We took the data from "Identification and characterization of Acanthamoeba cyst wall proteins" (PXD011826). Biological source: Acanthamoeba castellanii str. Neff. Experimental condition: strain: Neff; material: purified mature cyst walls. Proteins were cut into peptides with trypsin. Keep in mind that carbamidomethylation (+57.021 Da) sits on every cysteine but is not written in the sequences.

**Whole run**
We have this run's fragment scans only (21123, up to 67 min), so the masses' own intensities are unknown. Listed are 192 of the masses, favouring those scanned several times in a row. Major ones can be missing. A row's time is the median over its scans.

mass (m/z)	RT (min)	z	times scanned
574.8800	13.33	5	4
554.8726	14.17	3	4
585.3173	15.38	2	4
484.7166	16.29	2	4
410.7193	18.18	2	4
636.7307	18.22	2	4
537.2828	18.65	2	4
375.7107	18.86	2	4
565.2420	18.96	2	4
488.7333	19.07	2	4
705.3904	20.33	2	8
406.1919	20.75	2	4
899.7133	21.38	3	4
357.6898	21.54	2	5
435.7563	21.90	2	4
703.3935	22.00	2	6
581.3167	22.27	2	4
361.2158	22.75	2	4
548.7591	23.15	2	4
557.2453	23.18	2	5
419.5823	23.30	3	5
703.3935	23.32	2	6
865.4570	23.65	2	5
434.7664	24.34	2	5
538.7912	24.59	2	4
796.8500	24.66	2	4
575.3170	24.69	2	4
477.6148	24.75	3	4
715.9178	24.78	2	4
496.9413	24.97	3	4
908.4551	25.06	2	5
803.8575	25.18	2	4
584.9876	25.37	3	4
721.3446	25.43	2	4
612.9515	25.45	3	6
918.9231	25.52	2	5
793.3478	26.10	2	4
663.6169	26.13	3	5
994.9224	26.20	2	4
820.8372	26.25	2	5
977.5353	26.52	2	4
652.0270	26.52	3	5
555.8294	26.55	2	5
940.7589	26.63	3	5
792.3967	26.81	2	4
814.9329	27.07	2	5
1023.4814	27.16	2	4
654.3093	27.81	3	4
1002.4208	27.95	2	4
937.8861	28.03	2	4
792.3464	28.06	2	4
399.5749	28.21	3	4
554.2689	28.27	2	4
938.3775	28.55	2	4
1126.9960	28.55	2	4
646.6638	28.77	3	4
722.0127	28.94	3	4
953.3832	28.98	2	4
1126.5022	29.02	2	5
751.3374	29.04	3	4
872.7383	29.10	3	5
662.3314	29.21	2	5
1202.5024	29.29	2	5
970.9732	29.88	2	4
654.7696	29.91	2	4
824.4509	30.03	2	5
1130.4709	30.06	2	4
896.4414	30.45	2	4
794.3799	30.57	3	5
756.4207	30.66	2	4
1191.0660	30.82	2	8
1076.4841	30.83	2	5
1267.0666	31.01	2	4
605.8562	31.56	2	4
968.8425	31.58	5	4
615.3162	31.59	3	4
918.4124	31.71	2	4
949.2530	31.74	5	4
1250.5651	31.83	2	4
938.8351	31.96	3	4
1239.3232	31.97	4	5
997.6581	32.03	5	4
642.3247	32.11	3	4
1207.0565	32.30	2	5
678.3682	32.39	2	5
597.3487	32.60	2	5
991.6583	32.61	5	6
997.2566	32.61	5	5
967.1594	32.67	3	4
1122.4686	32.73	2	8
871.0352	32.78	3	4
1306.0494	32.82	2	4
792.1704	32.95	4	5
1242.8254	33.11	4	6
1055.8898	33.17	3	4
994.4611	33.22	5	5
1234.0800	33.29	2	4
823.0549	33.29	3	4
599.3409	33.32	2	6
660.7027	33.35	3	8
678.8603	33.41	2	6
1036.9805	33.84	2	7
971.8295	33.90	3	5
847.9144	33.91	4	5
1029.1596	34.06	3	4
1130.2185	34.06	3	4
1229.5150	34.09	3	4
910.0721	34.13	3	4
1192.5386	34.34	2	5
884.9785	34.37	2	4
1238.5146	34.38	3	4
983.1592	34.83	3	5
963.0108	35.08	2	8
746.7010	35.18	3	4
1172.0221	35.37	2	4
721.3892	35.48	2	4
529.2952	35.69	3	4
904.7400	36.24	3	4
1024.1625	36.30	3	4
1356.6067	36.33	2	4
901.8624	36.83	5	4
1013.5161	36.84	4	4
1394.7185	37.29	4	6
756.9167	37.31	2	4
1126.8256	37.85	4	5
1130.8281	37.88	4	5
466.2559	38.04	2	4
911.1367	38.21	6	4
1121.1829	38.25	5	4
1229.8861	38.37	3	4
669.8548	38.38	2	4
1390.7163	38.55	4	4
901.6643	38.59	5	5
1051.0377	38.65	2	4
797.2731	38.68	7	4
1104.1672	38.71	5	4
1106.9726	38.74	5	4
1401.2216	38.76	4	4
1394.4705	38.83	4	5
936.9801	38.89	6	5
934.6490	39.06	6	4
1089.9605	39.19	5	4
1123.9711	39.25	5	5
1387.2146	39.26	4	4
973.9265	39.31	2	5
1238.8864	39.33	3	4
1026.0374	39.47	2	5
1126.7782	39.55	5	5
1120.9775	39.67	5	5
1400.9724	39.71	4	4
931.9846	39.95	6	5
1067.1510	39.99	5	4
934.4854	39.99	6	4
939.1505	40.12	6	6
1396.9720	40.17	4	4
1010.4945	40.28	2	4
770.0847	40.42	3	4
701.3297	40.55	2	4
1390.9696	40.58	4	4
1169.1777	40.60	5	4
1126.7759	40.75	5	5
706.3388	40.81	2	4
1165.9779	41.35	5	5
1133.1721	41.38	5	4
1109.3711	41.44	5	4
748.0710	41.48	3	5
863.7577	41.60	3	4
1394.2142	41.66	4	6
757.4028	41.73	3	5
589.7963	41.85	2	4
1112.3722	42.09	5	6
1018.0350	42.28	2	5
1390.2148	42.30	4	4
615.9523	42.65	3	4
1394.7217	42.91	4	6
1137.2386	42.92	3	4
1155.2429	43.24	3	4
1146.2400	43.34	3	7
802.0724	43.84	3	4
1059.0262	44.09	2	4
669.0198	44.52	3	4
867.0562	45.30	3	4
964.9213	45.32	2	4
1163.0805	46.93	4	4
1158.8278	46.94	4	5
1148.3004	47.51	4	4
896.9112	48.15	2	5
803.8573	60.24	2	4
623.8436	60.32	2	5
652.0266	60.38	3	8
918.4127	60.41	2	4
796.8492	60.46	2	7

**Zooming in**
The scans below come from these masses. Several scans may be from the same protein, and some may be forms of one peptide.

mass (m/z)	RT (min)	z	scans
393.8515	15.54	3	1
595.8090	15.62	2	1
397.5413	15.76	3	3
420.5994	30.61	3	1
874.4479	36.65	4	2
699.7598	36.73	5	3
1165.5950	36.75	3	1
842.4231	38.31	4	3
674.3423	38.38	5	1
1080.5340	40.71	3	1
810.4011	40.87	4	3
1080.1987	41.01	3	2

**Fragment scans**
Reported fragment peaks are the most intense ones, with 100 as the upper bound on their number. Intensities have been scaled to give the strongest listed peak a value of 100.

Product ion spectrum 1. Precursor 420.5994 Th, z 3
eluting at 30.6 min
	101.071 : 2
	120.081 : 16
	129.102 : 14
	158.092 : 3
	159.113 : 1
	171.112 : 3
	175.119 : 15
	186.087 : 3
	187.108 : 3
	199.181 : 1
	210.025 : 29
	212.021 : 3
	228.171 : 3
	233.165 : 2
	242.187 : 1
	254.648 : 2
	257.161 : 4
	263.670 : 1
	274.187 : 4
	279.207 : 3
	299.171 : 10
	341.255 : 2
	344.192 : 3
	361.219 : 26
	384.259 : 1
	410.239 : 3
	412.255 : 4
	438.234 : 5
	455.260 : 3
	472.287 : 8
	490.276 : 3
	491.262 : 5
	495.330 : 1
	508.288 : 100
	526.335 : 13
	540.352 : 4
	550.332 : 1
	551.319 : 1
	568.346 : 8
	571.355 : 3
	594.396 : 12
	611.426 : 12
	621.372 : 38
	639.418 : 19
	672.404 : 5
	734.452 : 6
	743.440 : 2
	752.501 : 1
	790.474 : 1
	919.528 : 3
Rank 1: VKIGQILFSVR (firm, 98%)
From: Ribosomal protein L10, putative (ACA1_061530, L8GXX4)
Peaks accounted for: 175.119 y1 | 274.187 y2 | 361.219 y3 | 508.288 y4 | 254.648 y4²⁺ | 621.372 y5 | 734.452 y6 | 919.528 y8 | 228.171 b2 | 341.255 b3 | 526.335 b5 | 263.670 b5²⁺ | 639.418 b6 | 752.501 b7 | 158.092 y1-NH3 | 257.161 y2-NH3 | 344.192 y3-NH3 | 490.276 y4-H2O | 491.262 y4-NH3 | 611.426 a6 | 159.113 internal SV-CO | 171.112 internal IG | 186.087 internal GQ | 187.108 internal SV | 242.187 internal KI | 299.171 internal IGQ | 412.255 internal IGQI | 101.071 Imm-Q | 120.081 Imm-F

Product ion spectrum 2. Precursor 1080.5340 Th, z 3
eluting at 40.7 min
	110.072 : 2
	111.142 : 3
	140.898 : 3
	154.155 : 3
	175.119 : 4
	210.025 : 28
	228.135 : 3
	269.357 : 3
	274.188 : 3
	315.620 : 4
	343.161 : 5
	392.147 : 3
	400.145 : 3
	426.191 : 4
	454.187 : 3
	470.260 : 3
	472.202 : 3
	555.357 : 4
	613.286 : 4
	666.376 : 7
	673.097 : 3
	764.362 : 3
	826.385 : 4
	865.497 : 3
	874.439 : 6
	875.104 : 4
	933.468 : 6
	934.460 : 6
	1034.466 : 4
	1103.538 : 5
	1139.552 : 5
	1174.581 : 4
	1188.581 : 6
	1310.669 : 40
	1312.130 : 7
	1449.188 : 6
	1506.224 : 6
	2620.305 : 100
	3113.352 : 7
Rank 1: AGVDEFPFVAHLLSWEHEQISSEALEAAR isolated at M+1 (good, 90%)
From: Ribosomal protein L10, putative (ACA1_061530, L8GXX4)
Peaks accounted for: 175.119 y1 | 933.468 y9 | 1103.538 y19²⁺ | 1188.581 y21²⁺ | 2620.305 y23 | 1310.669 y23²⁺ | 1506.224 y26²⁺ | 228.135 b3 | 343.161 b4 | 472.202 b5 | 454.187 b5-H2O | 392.147 internal DEF | 110.072 Imm-H

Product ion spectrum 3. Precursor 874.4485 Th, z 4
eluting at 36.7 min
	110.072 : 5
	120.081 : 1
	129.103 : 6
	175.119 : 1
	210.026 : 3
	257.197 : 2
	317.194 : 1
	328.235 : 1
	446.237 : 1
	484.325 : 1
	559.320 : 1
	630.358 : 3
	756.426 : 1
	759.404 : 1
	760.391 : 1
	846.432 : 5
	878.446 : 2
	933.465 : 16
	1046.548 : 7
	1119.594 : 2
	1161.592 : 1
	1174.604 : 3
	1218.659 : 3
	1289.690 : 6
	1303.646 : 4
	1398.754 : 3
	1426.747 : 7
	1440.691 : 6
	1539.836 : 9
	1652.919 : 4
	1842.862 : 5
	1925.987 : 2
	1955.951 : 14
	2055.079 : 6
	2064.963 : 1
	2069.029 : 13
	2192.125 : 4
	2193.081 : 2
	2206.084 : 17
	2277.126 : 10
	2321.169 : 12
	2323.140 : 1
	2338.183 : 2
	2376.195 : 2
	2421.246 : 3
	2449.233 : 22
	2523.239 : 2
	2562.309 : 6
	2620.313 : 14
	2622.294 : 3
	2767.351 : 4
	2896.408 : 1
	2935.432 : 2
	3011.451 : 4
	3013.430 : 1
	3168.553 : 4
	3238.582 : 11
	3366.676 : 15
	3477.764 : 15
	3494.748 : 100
Rank 1: KKAGVDEFPFVAHLLSWEHEQISSEALEAAR (firm, 99%)
From: Ribosomal protein L10, putative (ACA1_061530, L8GXX4)
Peaks accounted for: 175.119 y1 | 317.194 y3 | 446.237 y4 | 559.320 y5 | 630.358 y6 | 759.404 y7 | 846.432 y8 | 933.465 y9 | 1046.548 y10 | 1174.604 y11 | 1303.646 y12 | 1842.862 y16 | 1955.951 y17 | 2069.029 y18 | 2206.084 y19 | 2277.126 y20 | 2376.195 y21 | 2523.239 y22 | 2620.313 y23 | 2896.408 y25 | 3011.451 y26 | 3238.582 y29 | 3366.676 y30 | 257.197 b2 | 129.103 b2²⁺ | 328.235 b3 | 484.325 b5 | 1119.594 b10 | 1218.659 b11 | 1289.690 b12 | 1426.747 b13 | 1539.836 b14 | 1652.919 b15 | 2055.079 b18 | 2192.125 b19 | 2321.169 b20 | 2449.233 b21 | 2562.309 b22 | 1398.754 a13 | 2421.246 a21 | 110.072 Imm-H | 120.081 Imm-F

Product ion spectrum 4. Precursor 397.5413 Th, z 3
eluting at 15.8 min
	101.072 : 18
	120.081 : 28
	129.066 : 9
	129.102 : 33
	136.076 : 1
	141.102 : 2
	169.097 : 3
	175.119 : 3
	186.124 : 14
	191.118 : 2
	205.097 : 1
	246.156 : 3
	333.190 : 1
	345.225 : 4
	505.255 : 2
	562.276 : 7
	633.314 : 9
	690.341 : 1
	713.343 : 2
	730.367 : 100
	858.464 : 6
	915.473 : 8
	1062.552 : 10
Rank 1: GAFGKPAGCVAR (firm, 99%)
From: Ribosomal protein L10, putative (ACA1_061530, L8GXX4)
Peaks accounted for: 175.119 y1 | 246.156 y2 | 345.225 y3 | 505.255 y4 | 562.276 y5 | 633.314 y6 | 730.367 y7 | 858.464 y8 | 1062.552 y10 | 129.066 b2 | 713.343 y7-NH3 | 101.072 a2 | 141.102 internal PA-CO | 169.097 internal PA | 186.124 internal GK | 205.097 internal FG | 333.190 internal FGK | 120.081 Imm-F

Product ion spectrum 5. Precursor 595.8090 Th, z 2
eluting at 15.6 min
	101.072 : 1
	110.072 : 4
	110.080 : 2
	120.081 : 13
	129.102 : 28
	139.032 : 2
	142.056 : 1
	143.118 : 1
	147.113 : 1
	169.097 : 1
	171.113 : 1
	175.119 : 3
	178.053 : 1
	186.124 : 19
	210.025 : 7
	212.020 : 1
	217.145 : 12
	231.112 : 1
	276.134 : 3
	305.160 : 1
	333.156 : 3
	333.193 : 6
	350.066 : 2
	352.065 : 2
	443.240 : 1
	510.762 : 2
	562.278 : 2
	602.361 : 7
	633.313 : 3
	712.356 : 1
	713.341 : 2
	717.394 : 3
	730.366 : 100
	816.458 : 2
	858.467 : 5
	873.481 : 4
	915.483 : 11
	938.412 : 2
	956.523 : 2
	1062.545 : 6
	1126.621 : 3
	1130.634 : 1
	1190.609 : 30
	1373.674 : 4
The same neutral mass as scan 4, at another charge and at about the same time. The peaks in common include that scan's y1, y5, y6, y7, y8 and y10.
Rank 1: GAFGKPAGCVAR (firm, 99%)
From: Ribosomal protein L10, putative (ACA1_061530, L8GXX4)
Peaks accounted for: 175.119 y1 | 562.278 y5 | 633.313 y6 | 730.366 y7 | 858.467 y8 | 915.483 y9 | 1062.545 y10 | 276.134 b3 | 333.156 b4 | 713.341 y7-NH3 | 443.240 b5-H2O | 101.072 a2 | 305.160 a4 | 1190.609 parent | 143.118 internal VA-CO | 169.097 internal PA | 171.113 internal VA | 186.124 internal GK | 333.193 internal FGK | 120.081 Imm-F

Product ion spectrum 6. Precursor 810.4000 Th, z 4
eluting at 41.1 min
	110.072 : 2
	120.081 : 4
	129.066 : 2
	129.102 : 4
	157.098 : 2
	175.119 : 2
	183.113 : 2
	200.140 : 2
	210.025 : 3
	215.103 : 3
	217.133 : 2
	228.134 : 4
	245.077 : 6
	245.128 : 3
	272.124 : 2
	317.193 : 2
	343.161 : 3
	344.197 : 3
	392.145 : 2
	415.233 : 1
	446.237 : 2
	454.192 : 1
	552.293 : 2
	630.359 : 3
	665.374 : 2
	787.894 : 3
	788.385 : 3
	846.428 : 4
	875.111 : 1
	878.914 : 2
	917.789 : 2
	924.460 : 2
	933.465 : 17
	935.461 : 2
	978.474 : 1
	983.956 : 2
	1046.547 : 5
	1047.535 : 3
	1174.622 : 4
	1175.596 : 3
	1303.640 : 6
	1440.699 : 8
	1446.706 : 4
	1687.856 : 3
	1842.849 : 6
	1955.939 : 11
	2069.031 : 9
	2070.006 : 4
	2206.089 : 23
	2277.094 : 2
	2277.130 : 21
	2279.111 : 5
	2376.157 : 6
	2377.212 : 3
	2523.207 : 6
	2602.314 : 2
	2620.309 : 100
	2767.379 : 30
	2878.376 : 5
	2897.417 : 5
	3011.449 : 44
Against scan 3, this peptide measures about 256.19 Da lighter. The peaks in common include scan 3's y12, y16, y17, y18, y19, y20, y23 and y26. Moved by the same mass: that scan's b5 to 228.134 (b3 here).
Rank 1: AGVDEFPFVAHLLSWEHEQISSEALEAAR (firm, 99%)
From: Ribosomal protein L10, putative (ACA1_061530, L8GXX4)
Peaks accounted for: 175.119 y1 | 317.193 y3 | 446.237 y4 | 630.359 y6 | 846.428 y8 | 933.465 y9 | 1046.547 y10 | 1174.622 y11 | 1303.640 y12 | 1440.699 y13 | 1842.849 y16 | 1955.939 y17 | 978.474 y17²⁺ | 2069.031 y18 | 2206.089 y19 | 2277.130 y20 | 2620.309 y23 | 2767.379 y24 | 3011.449 y26 | 129.066 b2 | 228.134 b3 | 343.161 b4 | 2602.314 y23-H2O | 2878.376 y25-H2O | 454.192 b5-H2O | 200.140 a3 | 129.102 internal GV-CO | 157.098 internal GV | 215.103 internal VD | 217.133 internal FP-CO | 245.077 internal DE | 245.128 internal FP | 272.124 internal GVD | 344.197 internal PFV | 392.145 internal DEF | 415.233 internal PFVA | 552.293 internal PFVAH | 665.374 internal PFVAHL | 110.072 Imm-H | 120.081 Imm-F

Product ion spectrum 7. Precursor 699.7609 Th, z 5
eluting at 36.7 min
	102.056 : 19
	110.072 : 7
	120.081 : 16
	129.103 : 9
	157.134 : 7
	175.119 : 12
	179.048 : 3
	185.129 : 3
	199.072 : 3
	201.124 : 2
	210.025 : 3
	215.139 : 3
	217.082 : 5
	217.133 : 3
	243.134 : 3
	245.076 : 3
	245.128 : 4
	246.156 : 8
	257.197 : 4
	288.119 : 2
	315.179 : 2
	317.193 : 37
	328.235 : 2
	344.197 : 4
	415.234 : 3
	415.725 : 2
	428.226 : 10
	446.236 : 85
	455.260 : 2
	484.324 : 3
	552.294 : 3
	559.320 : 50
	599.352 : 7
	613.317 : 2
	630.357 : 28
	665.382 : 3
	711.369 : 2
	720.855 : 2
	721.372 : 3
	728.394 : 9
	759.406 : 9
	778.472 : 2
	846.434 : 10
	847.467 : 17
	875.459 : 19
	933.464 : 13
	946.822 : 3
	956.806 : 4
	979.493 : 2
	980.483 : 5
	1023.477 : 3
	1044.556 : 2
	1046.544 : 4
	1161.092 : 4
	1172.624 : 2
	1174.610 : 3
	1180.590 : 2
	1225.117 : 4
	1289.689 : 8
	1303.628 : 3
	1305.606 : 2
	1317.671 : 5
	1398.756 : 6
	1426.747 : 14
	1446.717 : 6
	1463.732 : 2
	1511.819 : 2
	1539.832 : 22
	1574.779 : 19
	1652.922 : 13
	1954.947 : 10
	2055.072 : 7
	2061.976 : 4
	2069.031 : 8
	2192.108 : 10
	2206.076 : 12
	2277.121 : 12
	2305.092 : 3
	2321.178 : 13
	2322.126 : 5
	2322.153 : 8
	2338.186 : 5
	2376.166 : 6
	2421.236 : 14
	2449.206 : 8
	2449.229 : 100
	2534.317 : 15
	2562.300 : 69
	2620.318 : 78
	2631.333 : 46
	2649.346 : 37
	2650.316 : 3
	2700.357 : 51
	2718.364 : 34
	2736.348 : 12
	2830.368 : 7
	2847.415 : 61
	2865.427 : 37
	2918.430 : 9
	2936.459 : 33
The same neutral mass as scan 3, in a different charge state and at about the same time. The peaks in common include that scan's y8, y9, y10, y11, y18, y19, y20 and y23.
Rank 1: KKAGVDEFPFVAHLLSWEHEQISSEALEAAR (firm, 99%)
From: Ribosomal protein L10, putative (ACA1_061530, L8GXX4)
Peaks accounted for: 175.119 y1 | 246.156 y2 | 317.193 y3 | 446.236 y4 | 559.320 y5 | 630.357 y6 | 759.406 y7 | 846.434 y8 | 933.464 y9 | 1046.544 y10 | 1174.610 y11 | 720.855 y13²⁺ | 2069.031 y18 | 2206.076 y19 | 2277.121 y20 | 2620.318 y23 | 257.197 b2 | 129.103 b2²⁺ | 328.235 b3 | 484.324 b5 | 599.352 b6 | 728.394 b7 | 875.459 b8 | 1289.689 b12 | 1426.747 b13 | 1539.832 b14 | 1652.922 b15 | 2055.072 b18 | 2321.178 b20 | 1161.092 b20²⁺ | 2449.229 b21 | 1225.117 b21²⁺ | 2562.300 b22 | 2649.346 b23 | 2865.427 b25 | 2936.459 b26 | 979.493 b26³⁺ | 428.226 y4-H2O | 711.369 b7-NH3 | 2631.333 b23-H2O | 2718.364 b24-H2O | 2847.415 b25-H2O | 2918.430 b26-H2O | 847.467 a8 | 1398.756 a13 | 2421.236 a21 | 2534.317 a22 | 157.134 internal AL-CO | 185.129 internal AL | 199.072 internal SE-H2O | 201.124 internal LS | 215.139 internal LE-CO | 217.082 internal SE | 217.133 internal FP-CO | 243.134 internal LE | 245.076 internal DE | 245.128 internal FP | 288.119 internal SEA | 344.197 internal PFV | 415.234 internal PFVA | 552.294 internal PFVAH | 665.382 internal PFVAHL | 102.056 Imm-E | 110.072 Imm-H | 120.081 Imm-F

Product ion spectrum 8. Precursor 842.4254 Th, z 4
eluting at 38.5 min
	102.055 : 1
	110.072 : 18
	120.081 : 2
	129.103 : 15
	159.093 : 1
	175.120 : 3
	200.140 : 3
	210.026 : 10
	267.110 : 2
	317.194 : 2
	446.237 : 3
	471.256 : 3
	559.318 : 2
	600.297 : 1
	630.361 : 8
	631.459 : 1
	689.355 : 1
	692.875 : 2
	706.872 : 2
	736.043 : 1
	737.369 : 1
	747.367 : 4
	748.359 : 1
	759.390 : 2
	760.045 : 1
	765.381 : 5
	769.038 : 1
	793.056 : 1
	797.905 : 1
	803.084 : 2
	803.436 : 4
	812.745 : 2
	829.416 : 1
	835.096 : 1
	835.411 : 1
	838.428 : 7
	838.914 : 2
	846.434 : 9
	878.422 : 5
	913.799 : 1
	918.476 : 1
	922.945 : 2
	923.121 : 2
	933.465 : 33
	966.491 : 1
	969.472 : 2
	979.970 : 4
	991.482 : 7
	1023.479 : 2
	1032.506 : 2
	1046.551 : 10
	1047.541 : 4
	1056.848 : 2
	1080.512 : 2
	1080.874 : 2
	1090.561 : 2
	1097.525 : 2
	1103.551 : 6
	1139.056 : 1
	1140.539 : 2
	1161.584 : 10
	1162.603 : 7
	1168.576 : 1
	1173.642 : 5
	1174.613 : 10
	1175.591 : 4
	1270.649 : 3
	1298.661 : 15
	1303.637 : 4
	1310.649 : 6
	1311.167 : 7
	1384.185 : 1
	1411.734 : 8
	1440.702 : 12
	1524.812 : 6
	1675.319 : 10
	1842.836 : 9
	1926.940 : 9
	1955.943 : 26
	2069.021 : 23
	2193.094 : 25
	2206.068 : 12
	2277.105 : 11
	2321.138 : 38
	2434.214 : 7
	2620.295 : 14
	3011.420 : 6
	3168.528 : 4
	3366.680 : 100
Compared with scan 3, this peptide measures about 128.09 Da lighter. The peaks in common include scan 3's y12, y16, y17, y18, y19, y20, y23 and y26. Moved by the same mass: scan 3's b3 to 200.140 (b2 here), b10 to 991.482 (b9 here), b11 to 1090.561 (b10 here), b12 to 1161.584 (b11 here), b13 to 1298.661 (b12 here).
Rank 1: KAGVDEFPFVAHLLSWEHEQISSEALEAAR (firm, 99%)
From: Ribosomal protein L10, putative (ACA1_061530, L8GXX4)
Peaks accounted for: 175.120 y1 | 317.194 y3 | 446.237 y4 | 559.318 y5 | 630.361 y6 | 759.390 y7 | 846.434 y8 | 933.465 y9 | 1046.551 y10 | 1174.613 y11 | 1303.637 y12 | 1440.702 y13 | 878.422 y15²⁺ | 1842.836 y16 | 1955.943 y17 | 2069.021 y18 | 2206.068 y19 | 1103.551 y19²⁺ | 736.043 y19³⁺ | 2277.105 y20 | 1139.056 y20²⁺ | 2620.295 y23 | 1310.649 y23²⁺ | 1384.185 y24²⁺ | 923.121 y24³⁺ | 3011.420 y26 | 200.140 b2 | 471.256 b5 | 600.297 b6 | 747.367 b7 | 991.482 b9 | 1090.561 b10 | 1161.584 b11 | 1298.661 b12 | 1411.734 b13 | 1524.812 b14 | 1926.940 b17 | 1032.506 b18²⁺ | 2193.094 b19 | 2321.138 b20 | 2434.214 b21 | 829.416 y8-NH3 | 969.472 y17-H2O²⁺ | 797.905 b15-NH3²⁺ | 1270.649 a12 | 3366.680 parent | 267.110 internal EH | 102.055 Imm-E | 110.072 Imm-H | 120.081 Imm-F | 159.093 Imm-W

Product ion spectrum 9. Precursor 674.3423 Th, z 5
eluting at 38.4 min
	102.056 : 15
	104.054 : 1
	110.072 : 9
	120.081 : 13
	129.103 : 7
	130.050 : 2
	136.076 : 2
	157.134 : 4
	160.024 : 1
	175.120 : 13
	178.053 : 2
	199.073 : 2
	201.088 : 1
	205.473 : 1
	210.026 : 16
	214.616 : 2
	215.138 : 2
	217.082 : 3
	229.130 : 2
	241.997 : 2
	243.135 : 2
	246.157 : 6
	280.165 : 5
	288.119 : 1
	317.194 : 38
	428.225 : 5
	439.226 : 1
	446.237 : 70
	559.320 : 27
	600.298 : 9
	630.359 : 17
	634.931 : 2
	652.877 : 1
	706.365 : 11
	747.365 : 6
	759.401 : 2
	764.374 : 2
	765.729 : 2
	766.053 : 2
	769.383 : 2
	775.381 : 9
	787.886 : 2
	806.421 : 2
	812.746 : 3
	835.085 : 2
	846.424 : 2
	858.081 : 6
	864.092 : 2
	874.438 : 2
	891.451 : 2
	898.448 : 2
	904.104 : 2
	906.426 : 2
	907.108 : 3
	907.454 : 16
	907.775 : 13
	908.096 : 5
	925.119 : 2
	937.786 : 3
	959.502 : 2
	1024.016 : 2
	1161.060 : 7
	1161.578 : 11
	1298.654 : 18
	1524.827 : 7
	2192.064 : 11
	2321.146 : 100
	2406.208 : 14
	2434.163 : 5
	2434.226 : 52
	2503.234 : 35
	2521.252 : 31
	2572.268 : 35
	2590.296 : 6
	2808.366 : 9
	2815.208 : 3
Rank 1: KAGVDEFPFVAHLLSWEHEQISSEALEAAR isolated at M+1 (firm, 99%)
From: Ribosomal protein L10, putative (ACA1_061530, L8GXX4)
Peaks accounted for: 175.120 y1 | 246.157 y2 | 317.194 y3 | 446.237 y4 | 559.320 y5 | 280.165 y5²⁺ | 630.359 y6 | 759.401 y7 | 846.424 y8 | 600.298 b6 | 747.365 b7 | 1161.578 b11 | 1298.654 b12 | 706.365 b13²⁺ | 1524.827 b14 | 806.421 b15²⁺ | 2321.146 b20 | 1161.060 b20²⁺ | 2434.226 b21 | 2521.252 b22 | 2808.366 b25 | 229.130 y2-NH3 | 428.225 y4-H2O | 214.616 y4-H2O²⁺ | 1024.016 b18-NH3²⁺ | 2503.234 b22-H2O | 2590.296 b23-H2O | 199.073 internal SE-H2O | 201.088 internal EA | 215.138 internal LE-CO | 217.082 internal SE | 243.135 internal LE | 288.119 internal SEA | 102.056 Imm-E | 110.072 Imm-H | 120.081 Imm-F

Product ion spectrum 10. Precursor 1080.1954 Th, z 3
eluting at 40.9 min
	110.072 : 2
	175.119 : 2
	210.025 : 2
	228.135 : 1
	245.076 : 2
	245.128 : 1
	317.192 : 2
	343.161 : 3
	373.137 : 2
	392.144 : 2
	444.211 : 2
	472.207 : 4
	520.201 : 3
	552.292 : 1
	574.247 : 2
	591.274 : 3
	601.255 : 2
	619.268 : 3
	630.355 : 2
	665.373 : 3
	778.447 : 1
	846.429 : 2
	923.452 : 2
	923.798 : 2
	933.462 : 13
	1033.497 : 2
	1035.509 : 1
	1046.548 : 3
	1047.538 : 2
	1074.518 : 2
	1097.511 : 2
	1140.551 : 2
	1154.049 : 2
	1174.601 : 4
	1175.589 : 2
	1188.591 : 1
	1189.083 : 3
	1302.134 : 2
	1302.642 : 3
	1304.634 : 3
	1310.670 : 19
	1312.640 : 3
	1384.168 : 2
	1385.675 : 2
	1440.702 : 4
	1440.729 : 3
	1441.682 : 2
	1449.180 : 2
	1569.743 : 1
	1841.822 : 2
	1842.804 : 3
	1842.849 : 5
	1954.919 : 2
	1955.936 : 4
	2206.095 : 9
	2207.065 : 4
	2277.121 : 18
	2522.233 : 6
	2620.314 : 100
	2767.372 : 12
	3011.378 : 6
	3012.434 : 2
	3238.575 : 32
Same neutral mass as scan 6, in a different charge state and at about the same time. Shared peaks include scan 6's y11, y13, y16, y17, y19, y20, y23 and y24.
Rank 1: AGVDEFPFVAHLLSWEHEQISSEALEAAR (firm, 99%)
From: Ribosomal protein L10, putative (ACA1_061530, L8GXX4)
Peaks accounted for: 175.119 y1 | 317.192 y3 | 630.355 y6 | 846.429 y8 | 933.462 y9 | 1046.548 y10 | 1174.601 y11 | 1440.702 y13 | 1569.743 y14 | 1842.849 y16 | 1955.936 y17 | 2206.095 y19 | 2277.121 y20 | 1188.591 y21²⁺ | 2620.314 y23 | 1310.670 y23²⁺ | 2767.372 y24 | 228.135 b3 | 343.161 b4 | 472.207 b5 | 619.268 b6 | 1033.497 b10 | 1302.134 y23-NH3²⁺ | 601.255 b6-H2O | 444.211 a5 | 591.274 a6 | 1074.518 parent-NH3³⁺ | 3238.575 parent | 245.076 internal DE | 245.128 internal FP | 392.144 internal DEF | 552.292 internal PFVAH | 665.373 internal PFVAHL | 110.072 Imm-H | 1189.083 y21²⁺ 13C | 1302.642 y23-NH3²⁺ 13C

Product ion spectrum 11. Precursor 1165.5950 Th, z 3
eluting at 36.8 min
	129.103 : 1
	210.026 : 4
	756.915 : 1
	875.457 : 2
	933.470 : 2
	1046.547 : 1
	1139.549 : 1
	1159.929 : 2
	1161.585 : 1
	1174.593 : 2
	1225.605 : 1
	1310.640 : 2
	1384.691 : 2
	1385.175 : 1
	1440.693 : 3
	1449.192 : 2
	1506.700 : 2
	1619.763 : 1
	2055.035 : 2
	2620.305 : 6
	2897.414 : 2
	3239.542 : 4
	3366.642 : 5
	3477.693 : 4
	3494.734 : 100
Same neutral mass as scan 3, in a different charge state and at about the same time. Recurring here: scan 3's b2²⁺, b18, y9, y10, y11, y23 and y30.
Rank 1: KKAGVDEFPFVAHLLSWEHEQISSEALEAAR (tentative, 60%); else other (tentative, 40%)
From: Ribosomal protein L10, putative (ACA1_061530, L8GXX4), if the peptide is right
Peaks accounted for: 933.470 y9 | 1046.547 y10 | 1174.593 y11 | 1440.693 y13 | 2620.305 y23 | 1310.640 y23²⁺ | 1619.763 y29²⁺ | 3366.642 y30 | 129.103 b2²⁺ | 875.457 b8 | 2055.035 b18 | 1159.929 parent-NH3³⁺ | 3494.734 parent

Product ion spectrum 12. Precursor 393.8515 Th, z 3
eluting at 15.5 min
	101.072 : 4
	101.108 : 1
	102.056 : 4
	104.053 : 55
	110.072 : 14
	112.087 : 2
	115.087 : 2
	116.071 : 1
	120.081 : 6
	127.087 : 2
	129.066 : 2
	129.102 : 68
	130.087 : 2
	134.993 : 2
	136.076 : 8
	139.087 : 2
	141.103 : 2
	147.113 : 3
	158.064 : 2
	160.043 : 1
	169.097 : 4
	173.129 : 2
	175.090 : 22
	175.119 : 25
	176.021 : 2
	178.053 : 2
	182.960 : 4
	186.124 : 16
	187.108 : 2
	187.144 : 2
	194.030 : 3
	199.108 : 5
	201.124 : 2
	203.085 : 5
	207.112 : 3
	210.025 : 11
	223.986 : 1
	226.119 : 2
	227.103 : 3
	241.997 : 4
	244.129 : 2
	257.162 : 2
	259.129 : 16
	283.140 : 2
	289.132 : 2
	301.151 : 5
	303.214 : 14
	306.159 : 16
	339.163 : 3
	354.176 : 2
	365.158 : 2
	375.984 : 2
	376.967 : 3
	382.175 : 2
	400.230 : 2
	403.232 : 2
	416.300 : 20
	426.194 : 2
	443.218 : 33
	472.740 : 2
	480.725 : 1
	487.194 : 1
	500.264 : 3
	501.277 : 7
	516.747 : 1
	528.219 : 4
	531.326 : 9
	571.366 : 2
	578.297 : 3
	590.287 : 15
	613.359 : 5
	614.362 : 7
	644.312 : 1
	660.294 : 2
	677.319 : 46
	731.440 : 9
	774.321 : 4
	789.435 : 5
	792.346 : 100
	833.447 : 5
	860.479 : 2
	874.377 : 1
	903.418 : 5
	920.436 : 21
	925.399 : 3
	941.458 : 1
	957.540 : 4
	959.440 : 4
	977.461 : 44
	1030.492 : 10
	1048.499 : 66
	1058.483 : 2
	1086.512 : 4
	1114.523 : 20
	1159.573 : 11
Rank 1: MAGKDSFHMR (firm, 99%)
From: Ribosomal protein L10, putative (ACA1_061530, L8GXX4)
Peaks accounted for: 175.119 y1 | 306.159 y2 | 443.218 y3 | 590.287 y4 | 677.319 y5 | 339.163 y5²⁺ | 792.346 y6 | 920.436 y7 | 977.461 y8 | 1048.499 y9 | 203.085 b2 | 289.132 y2-NH3 | 426.194 y3-NH3 | 660.294 y5-NH3 | 903.418 y7-NH3 | 480.725 y8-NH3²⁺ | 1030.492 y9-H2O | 175.090 a2 | 101.072 internal AG-CO | 129.066 internal AG | 186.124 internal GK | 244.129 internal KD | 257.162 internal AGK | 301.151 internal GKD | 487.194 internal DSFH | 101.108 Imm-K | 104.053 Imm-M | 110.072 Imm-H | 112.087 Imm-R-NH3 | 120.081 Imm-F

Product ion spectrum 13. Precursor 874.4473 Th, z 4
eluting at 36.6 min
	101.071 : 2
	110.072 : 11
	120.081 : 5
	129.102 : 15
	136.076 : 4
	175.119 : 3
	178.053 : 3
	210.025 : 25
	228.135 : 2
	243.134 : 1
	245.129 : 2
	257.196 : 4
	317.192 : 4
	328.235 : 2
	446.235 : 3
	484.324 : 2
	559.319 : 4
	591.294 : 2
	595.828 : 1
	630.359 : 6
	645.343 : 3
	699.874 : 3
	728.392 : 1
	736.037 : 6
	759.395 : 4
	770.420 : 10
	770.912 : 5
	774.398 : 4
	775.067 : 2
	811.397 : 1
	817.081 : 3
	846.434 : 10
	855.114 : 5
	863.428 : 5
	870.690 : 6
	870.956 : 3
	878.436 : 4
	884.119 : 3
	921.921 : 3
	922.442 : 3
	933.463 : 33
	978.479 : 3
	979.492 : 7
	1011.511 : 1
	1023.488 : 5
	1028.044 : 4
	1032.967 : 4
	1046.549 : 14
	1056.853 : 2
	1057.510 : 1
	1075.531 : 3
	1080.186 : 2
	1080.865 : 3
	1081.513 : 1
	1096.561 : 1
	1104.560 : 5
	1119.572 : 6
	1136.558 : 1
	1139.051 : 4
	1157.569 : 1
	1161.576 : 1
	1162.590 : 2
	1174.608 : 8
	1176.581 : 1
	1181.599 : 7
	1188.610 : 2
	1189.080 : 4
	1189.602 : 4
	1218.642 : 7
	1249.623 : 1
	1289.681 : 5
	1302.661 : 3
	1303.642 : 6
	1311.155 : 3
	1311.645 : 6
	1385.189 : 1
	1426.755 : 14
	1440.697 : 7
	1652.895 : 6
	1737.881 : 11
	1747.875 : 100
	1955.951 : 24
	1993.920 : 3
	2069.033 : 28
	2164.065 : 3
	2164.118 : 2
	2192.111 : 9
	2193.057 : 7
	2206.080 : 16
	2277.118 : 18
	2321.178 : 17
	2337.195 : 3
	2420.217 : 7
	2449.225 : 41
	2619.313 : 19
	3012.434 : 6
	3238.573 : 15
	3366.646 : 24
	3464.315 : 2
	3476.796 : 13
The same precursor as scan 3 and at about the same time. Recurring here: scan 3's y11, y12, y17, y18, y19, y20, y29 and y30.
Rank 1: KKAGVDEFPFVAHLLSWEHEQISSEALEAAR (firm, 99%)
From: Ribosomal protein L10, putative (ACA1_061530, L8GXX4)
Peaks accounted for: 175.119 y1 | 317.192 y3 | 446.235 y4 | 559.319 y5 | 630.359 y6 | 759.395 y7 | 846.434 y8 | 933.463 y9 | 1046.549 y10 | 1174.608 y11 | 1303.642 y12 | 1440.697 y13 | 921.921 y16²⁺ | 1955.951 y17 | 978.479 y17²⁺ | 2069.033 y18 | 2206.080 y19 | 736.037 y19³⁺ | 2277.118 y20 | 1139.051 y20²⁺ | 1188.610 y21²⁺ | 3238.573 y29 | 1080.186 y29³⁺ | 3366.646 y30 | 257.196 b2 | 129.102 b2²⁺ | 328.235 b3 | 484.324 b5 | 728.392 b7 | 1119.572 b10 | 1218.642 b11 | 1289.681 b12 | 645.343 b12²⁺ | 1426.755 b13 | 770.420 b14²⁺ | 1652.895 b15 | 1028.044 b18²⁺ | 2192.111 b19 | 1096.561 b19²⁺ | 2321.178 b20 | 774.398 b20³⁺ | 2449.225 b21 | 817.081 b21³⁺ | 979.492 b26³⁺ | 1157.569 y11-NH3 | 2164.118 a19 | 228.135 internal AGV | 243.134 internal LE | 245.129 internal FP | 101.071 Imm-Q | 110.072 Imm-H | 120.081 Imm-F

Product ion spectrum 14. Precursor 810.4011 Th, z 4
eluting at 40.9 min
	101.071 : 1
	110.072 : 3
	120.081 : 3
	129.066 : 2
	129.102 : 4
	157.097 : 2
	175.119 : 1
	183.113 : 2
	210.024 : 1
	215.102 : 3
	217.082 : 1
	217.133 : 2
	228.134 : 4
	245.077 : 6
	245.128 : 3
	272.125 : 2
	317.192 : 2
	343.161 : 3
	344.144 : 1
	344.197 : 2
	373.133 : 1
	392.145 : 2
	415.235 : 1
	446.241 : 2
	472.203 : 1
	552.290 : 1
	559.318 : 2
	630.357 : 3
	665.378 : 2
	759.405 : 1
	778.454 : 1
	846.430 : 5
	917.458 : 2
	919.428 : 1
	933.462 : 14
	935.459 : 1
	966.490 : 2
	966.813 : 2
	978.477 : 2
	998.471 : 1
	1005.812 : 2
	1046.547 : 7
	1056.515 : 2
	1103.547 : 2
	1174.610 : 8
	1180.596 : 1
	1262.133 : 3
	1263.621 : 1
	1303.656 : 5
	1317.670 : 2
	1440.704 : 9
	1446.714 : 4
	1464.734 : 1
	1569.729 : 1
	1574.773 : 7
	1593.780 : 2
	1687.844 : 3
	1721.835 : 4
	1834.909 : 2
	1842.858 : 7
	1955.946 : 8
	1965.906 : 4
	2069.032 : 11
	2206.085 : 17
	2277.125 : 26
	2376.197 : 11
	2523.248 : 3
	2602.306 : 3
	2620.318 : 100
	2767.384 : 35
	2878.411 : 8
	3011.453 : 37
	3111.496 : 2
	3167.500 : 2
The same precursor as scan 6 and at about the same time. Shared peaks include scan 6's y17, y17²⁺, y18, y19, y20, y23, y24 and y26.
Rank 1: AGVDEFPFVAHLLSWEHEQISSEALEAAR (firm, 99%)
From: Ribosomal protein L10, putative (ACA1_061530, L8GXX4)
Peaks accounted for: 175.119 y1 | 317.192 y3 | 559.318 y5 | 630.357 y6 | 759.405 y7 | 846.430 y8 | 933.462 y9 | 1046.547 y10 | 1174.610 y11 | 1303.656 y12 | 1440.704 y13 | 1842.858 y16 | 1955.946 y17 | 978.477 y17²⁺ | 2069.032 y18 | 2206.085 y19 | 1103.547 y19²⁺ | 2277.125 y20 | 2376.197 y21 | 2523.248 y22 | 1262.133 y22²⁺ | 2620.318 y23 | 2767.384 y24 | 3011.453 y26 | 1056.515 y28³⁺ | 129.066 b2 | 228.134 b3 | 343.161 b4 | 472.203 b5 | 2602.306 y23-H2O | 2878.411 y25-H2O | 101.071 a2 | 129.102 internal GV-CO | 157.097 internal GV | 215.102 internal VD | 217.082 internal SE | 217.133 internal FP-CO | 245.077 internal DE | 245.128 internal FP | 272.125 internal GVD | 344.144 internal VDE | 344.197 internal PFV | 392.145 internal DEF | 415.235 internal PFVA | 552.290 internal PFVAH | 665.378 internal PFVAHL | 110.072 Imm-H | 120.081 Imm-F

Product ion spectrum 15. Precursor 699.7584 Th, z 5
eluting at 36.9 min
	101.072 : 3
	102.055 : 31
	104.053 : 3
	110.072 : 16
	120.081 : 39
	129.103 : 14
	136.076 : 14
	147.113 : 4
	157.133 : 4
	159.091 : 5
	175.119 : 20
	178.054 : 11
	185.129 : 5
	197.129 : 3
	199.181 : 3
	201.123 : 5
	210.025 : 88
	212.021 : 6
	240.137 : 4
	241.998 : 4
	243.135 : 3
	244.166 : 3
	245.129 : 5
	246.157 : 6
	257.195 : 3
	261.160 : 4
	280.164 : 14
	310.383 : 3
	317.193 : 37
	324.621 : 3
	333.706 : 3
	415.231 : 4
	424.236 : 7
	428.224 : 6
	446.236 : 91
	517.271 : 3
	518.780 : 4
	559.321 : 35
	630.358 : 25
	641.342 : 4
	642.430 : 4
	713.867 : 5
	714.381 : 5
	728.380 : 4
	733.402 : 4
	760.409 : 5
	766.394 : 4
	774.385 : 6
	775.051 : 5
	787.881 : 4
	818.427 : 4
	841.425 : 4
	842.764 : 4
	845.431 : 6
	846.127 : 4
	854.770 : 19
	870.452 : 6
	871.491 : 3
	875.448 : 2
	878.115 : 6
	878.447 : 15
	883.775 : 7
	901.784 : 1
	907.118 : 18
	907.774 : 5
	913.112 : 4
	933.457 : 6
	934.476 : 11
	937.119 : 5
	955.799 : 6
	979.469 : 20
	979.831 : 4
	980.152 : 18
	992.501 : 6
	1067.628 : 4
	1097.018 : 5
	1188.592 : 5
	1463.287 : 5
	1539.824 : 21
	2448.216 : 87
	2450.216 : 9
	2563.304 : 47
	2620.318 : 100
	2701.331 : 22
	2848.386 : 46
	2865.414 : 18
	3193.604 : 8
The same neutral mass as scan 13, in a different charge state and at about the same time. The peaks in common include scan 13's b20³⁺, y1, y3, y4, y5, y6, y9 and y21²⁺.
Rank 1: KKAGVDEFPFVAHLLSWEHEQISSEALEAAR (firm, 99%)
From: Ribosomal protein L10, putative (ACA1_061530, L8GXX4)
Peaks accounted for: 175.119 y1 | 246.157 y2 | 317.193 y3 | 446.236 y4 | 559.321 y5 | 280.164 y5²⁺ | 630.358 y6 | 933.457 y9 | 1188.592 y21²⁺ | 2620.318 y23 | 257.195 b2 | 129.103 b2²⁺ | 728.380 b7 | 875.448 b8 | 713.867 b13²⁺ | 1539.824 b14 | 774.385 b20³⁺ | 854.770 b22³⁺ | 883.775 b23³⁺ | 2865.414 b25 | 955.799 b25³⁺ | 979.469 b26³⁺ | 428.224 y4-H2O | 2848.386 b25-NH3 | 157.133 internal AL-CO | 185.129 internal AL | 201.123 internal LS | 243.135 internal LE | 245.129 internal FP | 415.231 internal PFVA | 102.055 Imm-E | 110.072 Imm-H | 120.081 Imm-F | 159.091 Imm-W

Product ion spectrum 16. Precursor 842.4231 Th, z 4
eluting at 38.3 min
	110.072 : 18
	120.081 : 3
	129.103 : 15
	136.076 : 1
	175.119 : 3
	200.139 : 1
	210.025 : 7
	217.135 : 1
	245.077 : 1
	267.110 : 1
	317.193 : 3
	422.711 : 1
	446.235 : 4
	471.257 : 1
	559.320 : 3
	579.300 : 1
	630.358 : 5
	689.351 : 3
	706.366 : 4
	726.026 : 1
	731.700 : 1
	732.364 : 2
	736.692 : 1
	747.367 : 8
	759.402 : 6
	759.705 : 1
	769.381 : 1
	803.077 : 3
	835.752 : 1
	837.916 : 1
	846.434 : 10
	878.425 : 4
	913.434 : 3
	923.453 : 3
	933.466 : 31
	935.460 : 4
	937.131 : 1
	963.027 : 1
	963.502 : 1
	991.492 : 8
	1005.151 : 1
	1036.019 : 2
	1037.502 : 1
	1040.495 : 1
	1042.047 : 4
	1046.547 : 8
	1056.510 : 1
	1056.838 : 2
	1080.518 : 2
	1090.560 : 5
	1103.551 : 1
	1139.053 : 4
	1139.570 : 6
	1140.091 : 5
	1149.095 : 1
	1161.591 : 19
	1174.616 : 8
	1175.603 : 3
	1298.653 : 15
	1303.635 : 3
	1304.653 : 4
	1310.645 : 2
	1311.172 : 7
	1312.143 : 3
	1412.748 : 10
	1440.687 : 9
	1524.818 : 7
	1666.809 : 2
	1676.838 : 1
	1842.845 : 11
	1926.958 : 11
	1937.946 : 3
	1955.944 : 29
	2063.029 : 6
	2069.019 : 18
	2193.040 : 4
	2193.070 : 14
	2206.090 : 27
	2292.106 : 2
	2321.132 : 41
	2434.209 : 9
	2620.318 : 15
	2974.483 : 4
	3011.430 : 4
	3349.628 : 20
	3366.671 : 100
Same precursor as scan 8 and at about the same time. Shared peaks include that scan's y17, y18, y19, y19²⁺, y20²⁺, y23, y23²⁺ and y26.
Rank 1: KAGVDEFPFVAHLLSWEHEQISSEALEAAR (firm, 99%)
From: Ribosomal protein L10, putative (ACA1_061530, L8GXX4)
Peaks accounted for: 175.119 y1 | 317.193 y3 | 446.235 y4 | 559.320 y5 | 630.358 y6 | 759.402 y7 | 846.434 y8 | 933.466 y9 | 1046.547 y10 | 1174.616 y11 | 1303.635 y12 | 1440.687 y13 | 878.425 y15²⁺ | 1842.845 y16 | 1955.944 y17 | 2069.019 y18 | 2206.090 y19 | 1103.551 y19²⁺ | 1139.053 y20²⁺ | 759.705 y20³⁺ | 2620.318 y23 | 1310.645 y23²⁺ | 3011.430 y26 | 1037.502 y27³⁺ | 1056.510 y28³⁺ | 200.139 b2 | 471.257 b5 | 747.367 b7 | 422.711 b8²⁺ | 991.492 b9 | 1090.560 b10 | 1161.591 b11 | 1298.653 b12 | 706.366 b13²⁺ | 1524.818 b14 | 1926.958 b17 | 2193.070 b19 | 731.700 b19³⁺ | 2321.132 b20 | 2434.209 b21 | 1304.653 b23²⁺ | 579.300 y11-NH3²⁺ | 913.434 y16-NH3²⁺ | 1937.946 y17-H2O | 837.916 parent-H2O⁴⁺ | 3366.671 parent | 245.077 internal DE | 267.110 internal EH | 110.072 Imm-H | 120.081 Imm-F | 1056.838 y28³⁺ 13C

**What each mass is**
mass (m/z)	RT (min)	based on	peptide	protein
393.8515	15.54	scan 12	MAGKDSFHMR	Ribosomal protein L10, putative (L8GXX4)
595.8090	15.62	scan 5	GAFGKPAGCVAR	Ribosomal protein L10, putative (L8GXX4)
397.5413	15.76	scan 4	GAFGKPAGCVAR	Ribosomal protein L10, putative (L8GXX4)
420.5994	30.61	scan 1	VKIGQILFSVR	Ribosomal protein L10, putative (L8GXX4)
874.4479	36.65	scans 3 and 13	KKAGVDEFPFVAHLLSWEHEQISSEALEAAR	Ribosomal protein L10, putative (L8GXX4)
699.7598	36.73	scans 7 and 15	KKAGVDEFPFVAHLLSWEHEQISSEALEAAR	Ribosomal protein L10, putative (L8GXX4)
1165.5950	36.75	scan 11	KKAGVDEFPFVAHLLSWEHEQISSEALEAAR (uncertain)	Ribosomal protein L10, putative (L8GXX4), if the peptide is right
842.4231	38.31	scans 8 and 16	KAGVDEFPFVAHLLSWEHEQISSEALEAAR	Ribosomal protein L10, putative (L8GXX4)
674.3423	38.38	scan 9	KAGVDEFPFVAHLLSWEHEQISSEALEAAR isolated at M+1	Ribosomal protein L10, putative (L8GXX4)
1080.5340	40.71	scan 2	AGVDEFPFVAHLLSWEHEQISSEALEAAR isolated at M+1	Ribosomal protein L10, putative (L8GXX4)
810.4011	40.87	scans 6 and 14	AGVDEFPFVAHLLSWEHEQISSEALEAAR	Ribosomal protein L10, putative (L8GXX4)
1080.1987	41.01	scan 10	AGVDEFPFVAHLLSWEHEQISSEALEAAR	Ribosomal protein L10, putative (L8GXX4)

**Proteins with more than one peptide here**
- Scans 1, 2, 3, 4, 5, 6, 7, 8, 9, 10, 12, 13, 14, 15 and 16: 6 peptides of Ribosomal protein L10, putative (ACA1_061530, L8GXX4). These scans cover residues 39-69, 79-88 and 117-139 of its 208 residues. Scan 11 may belong here too.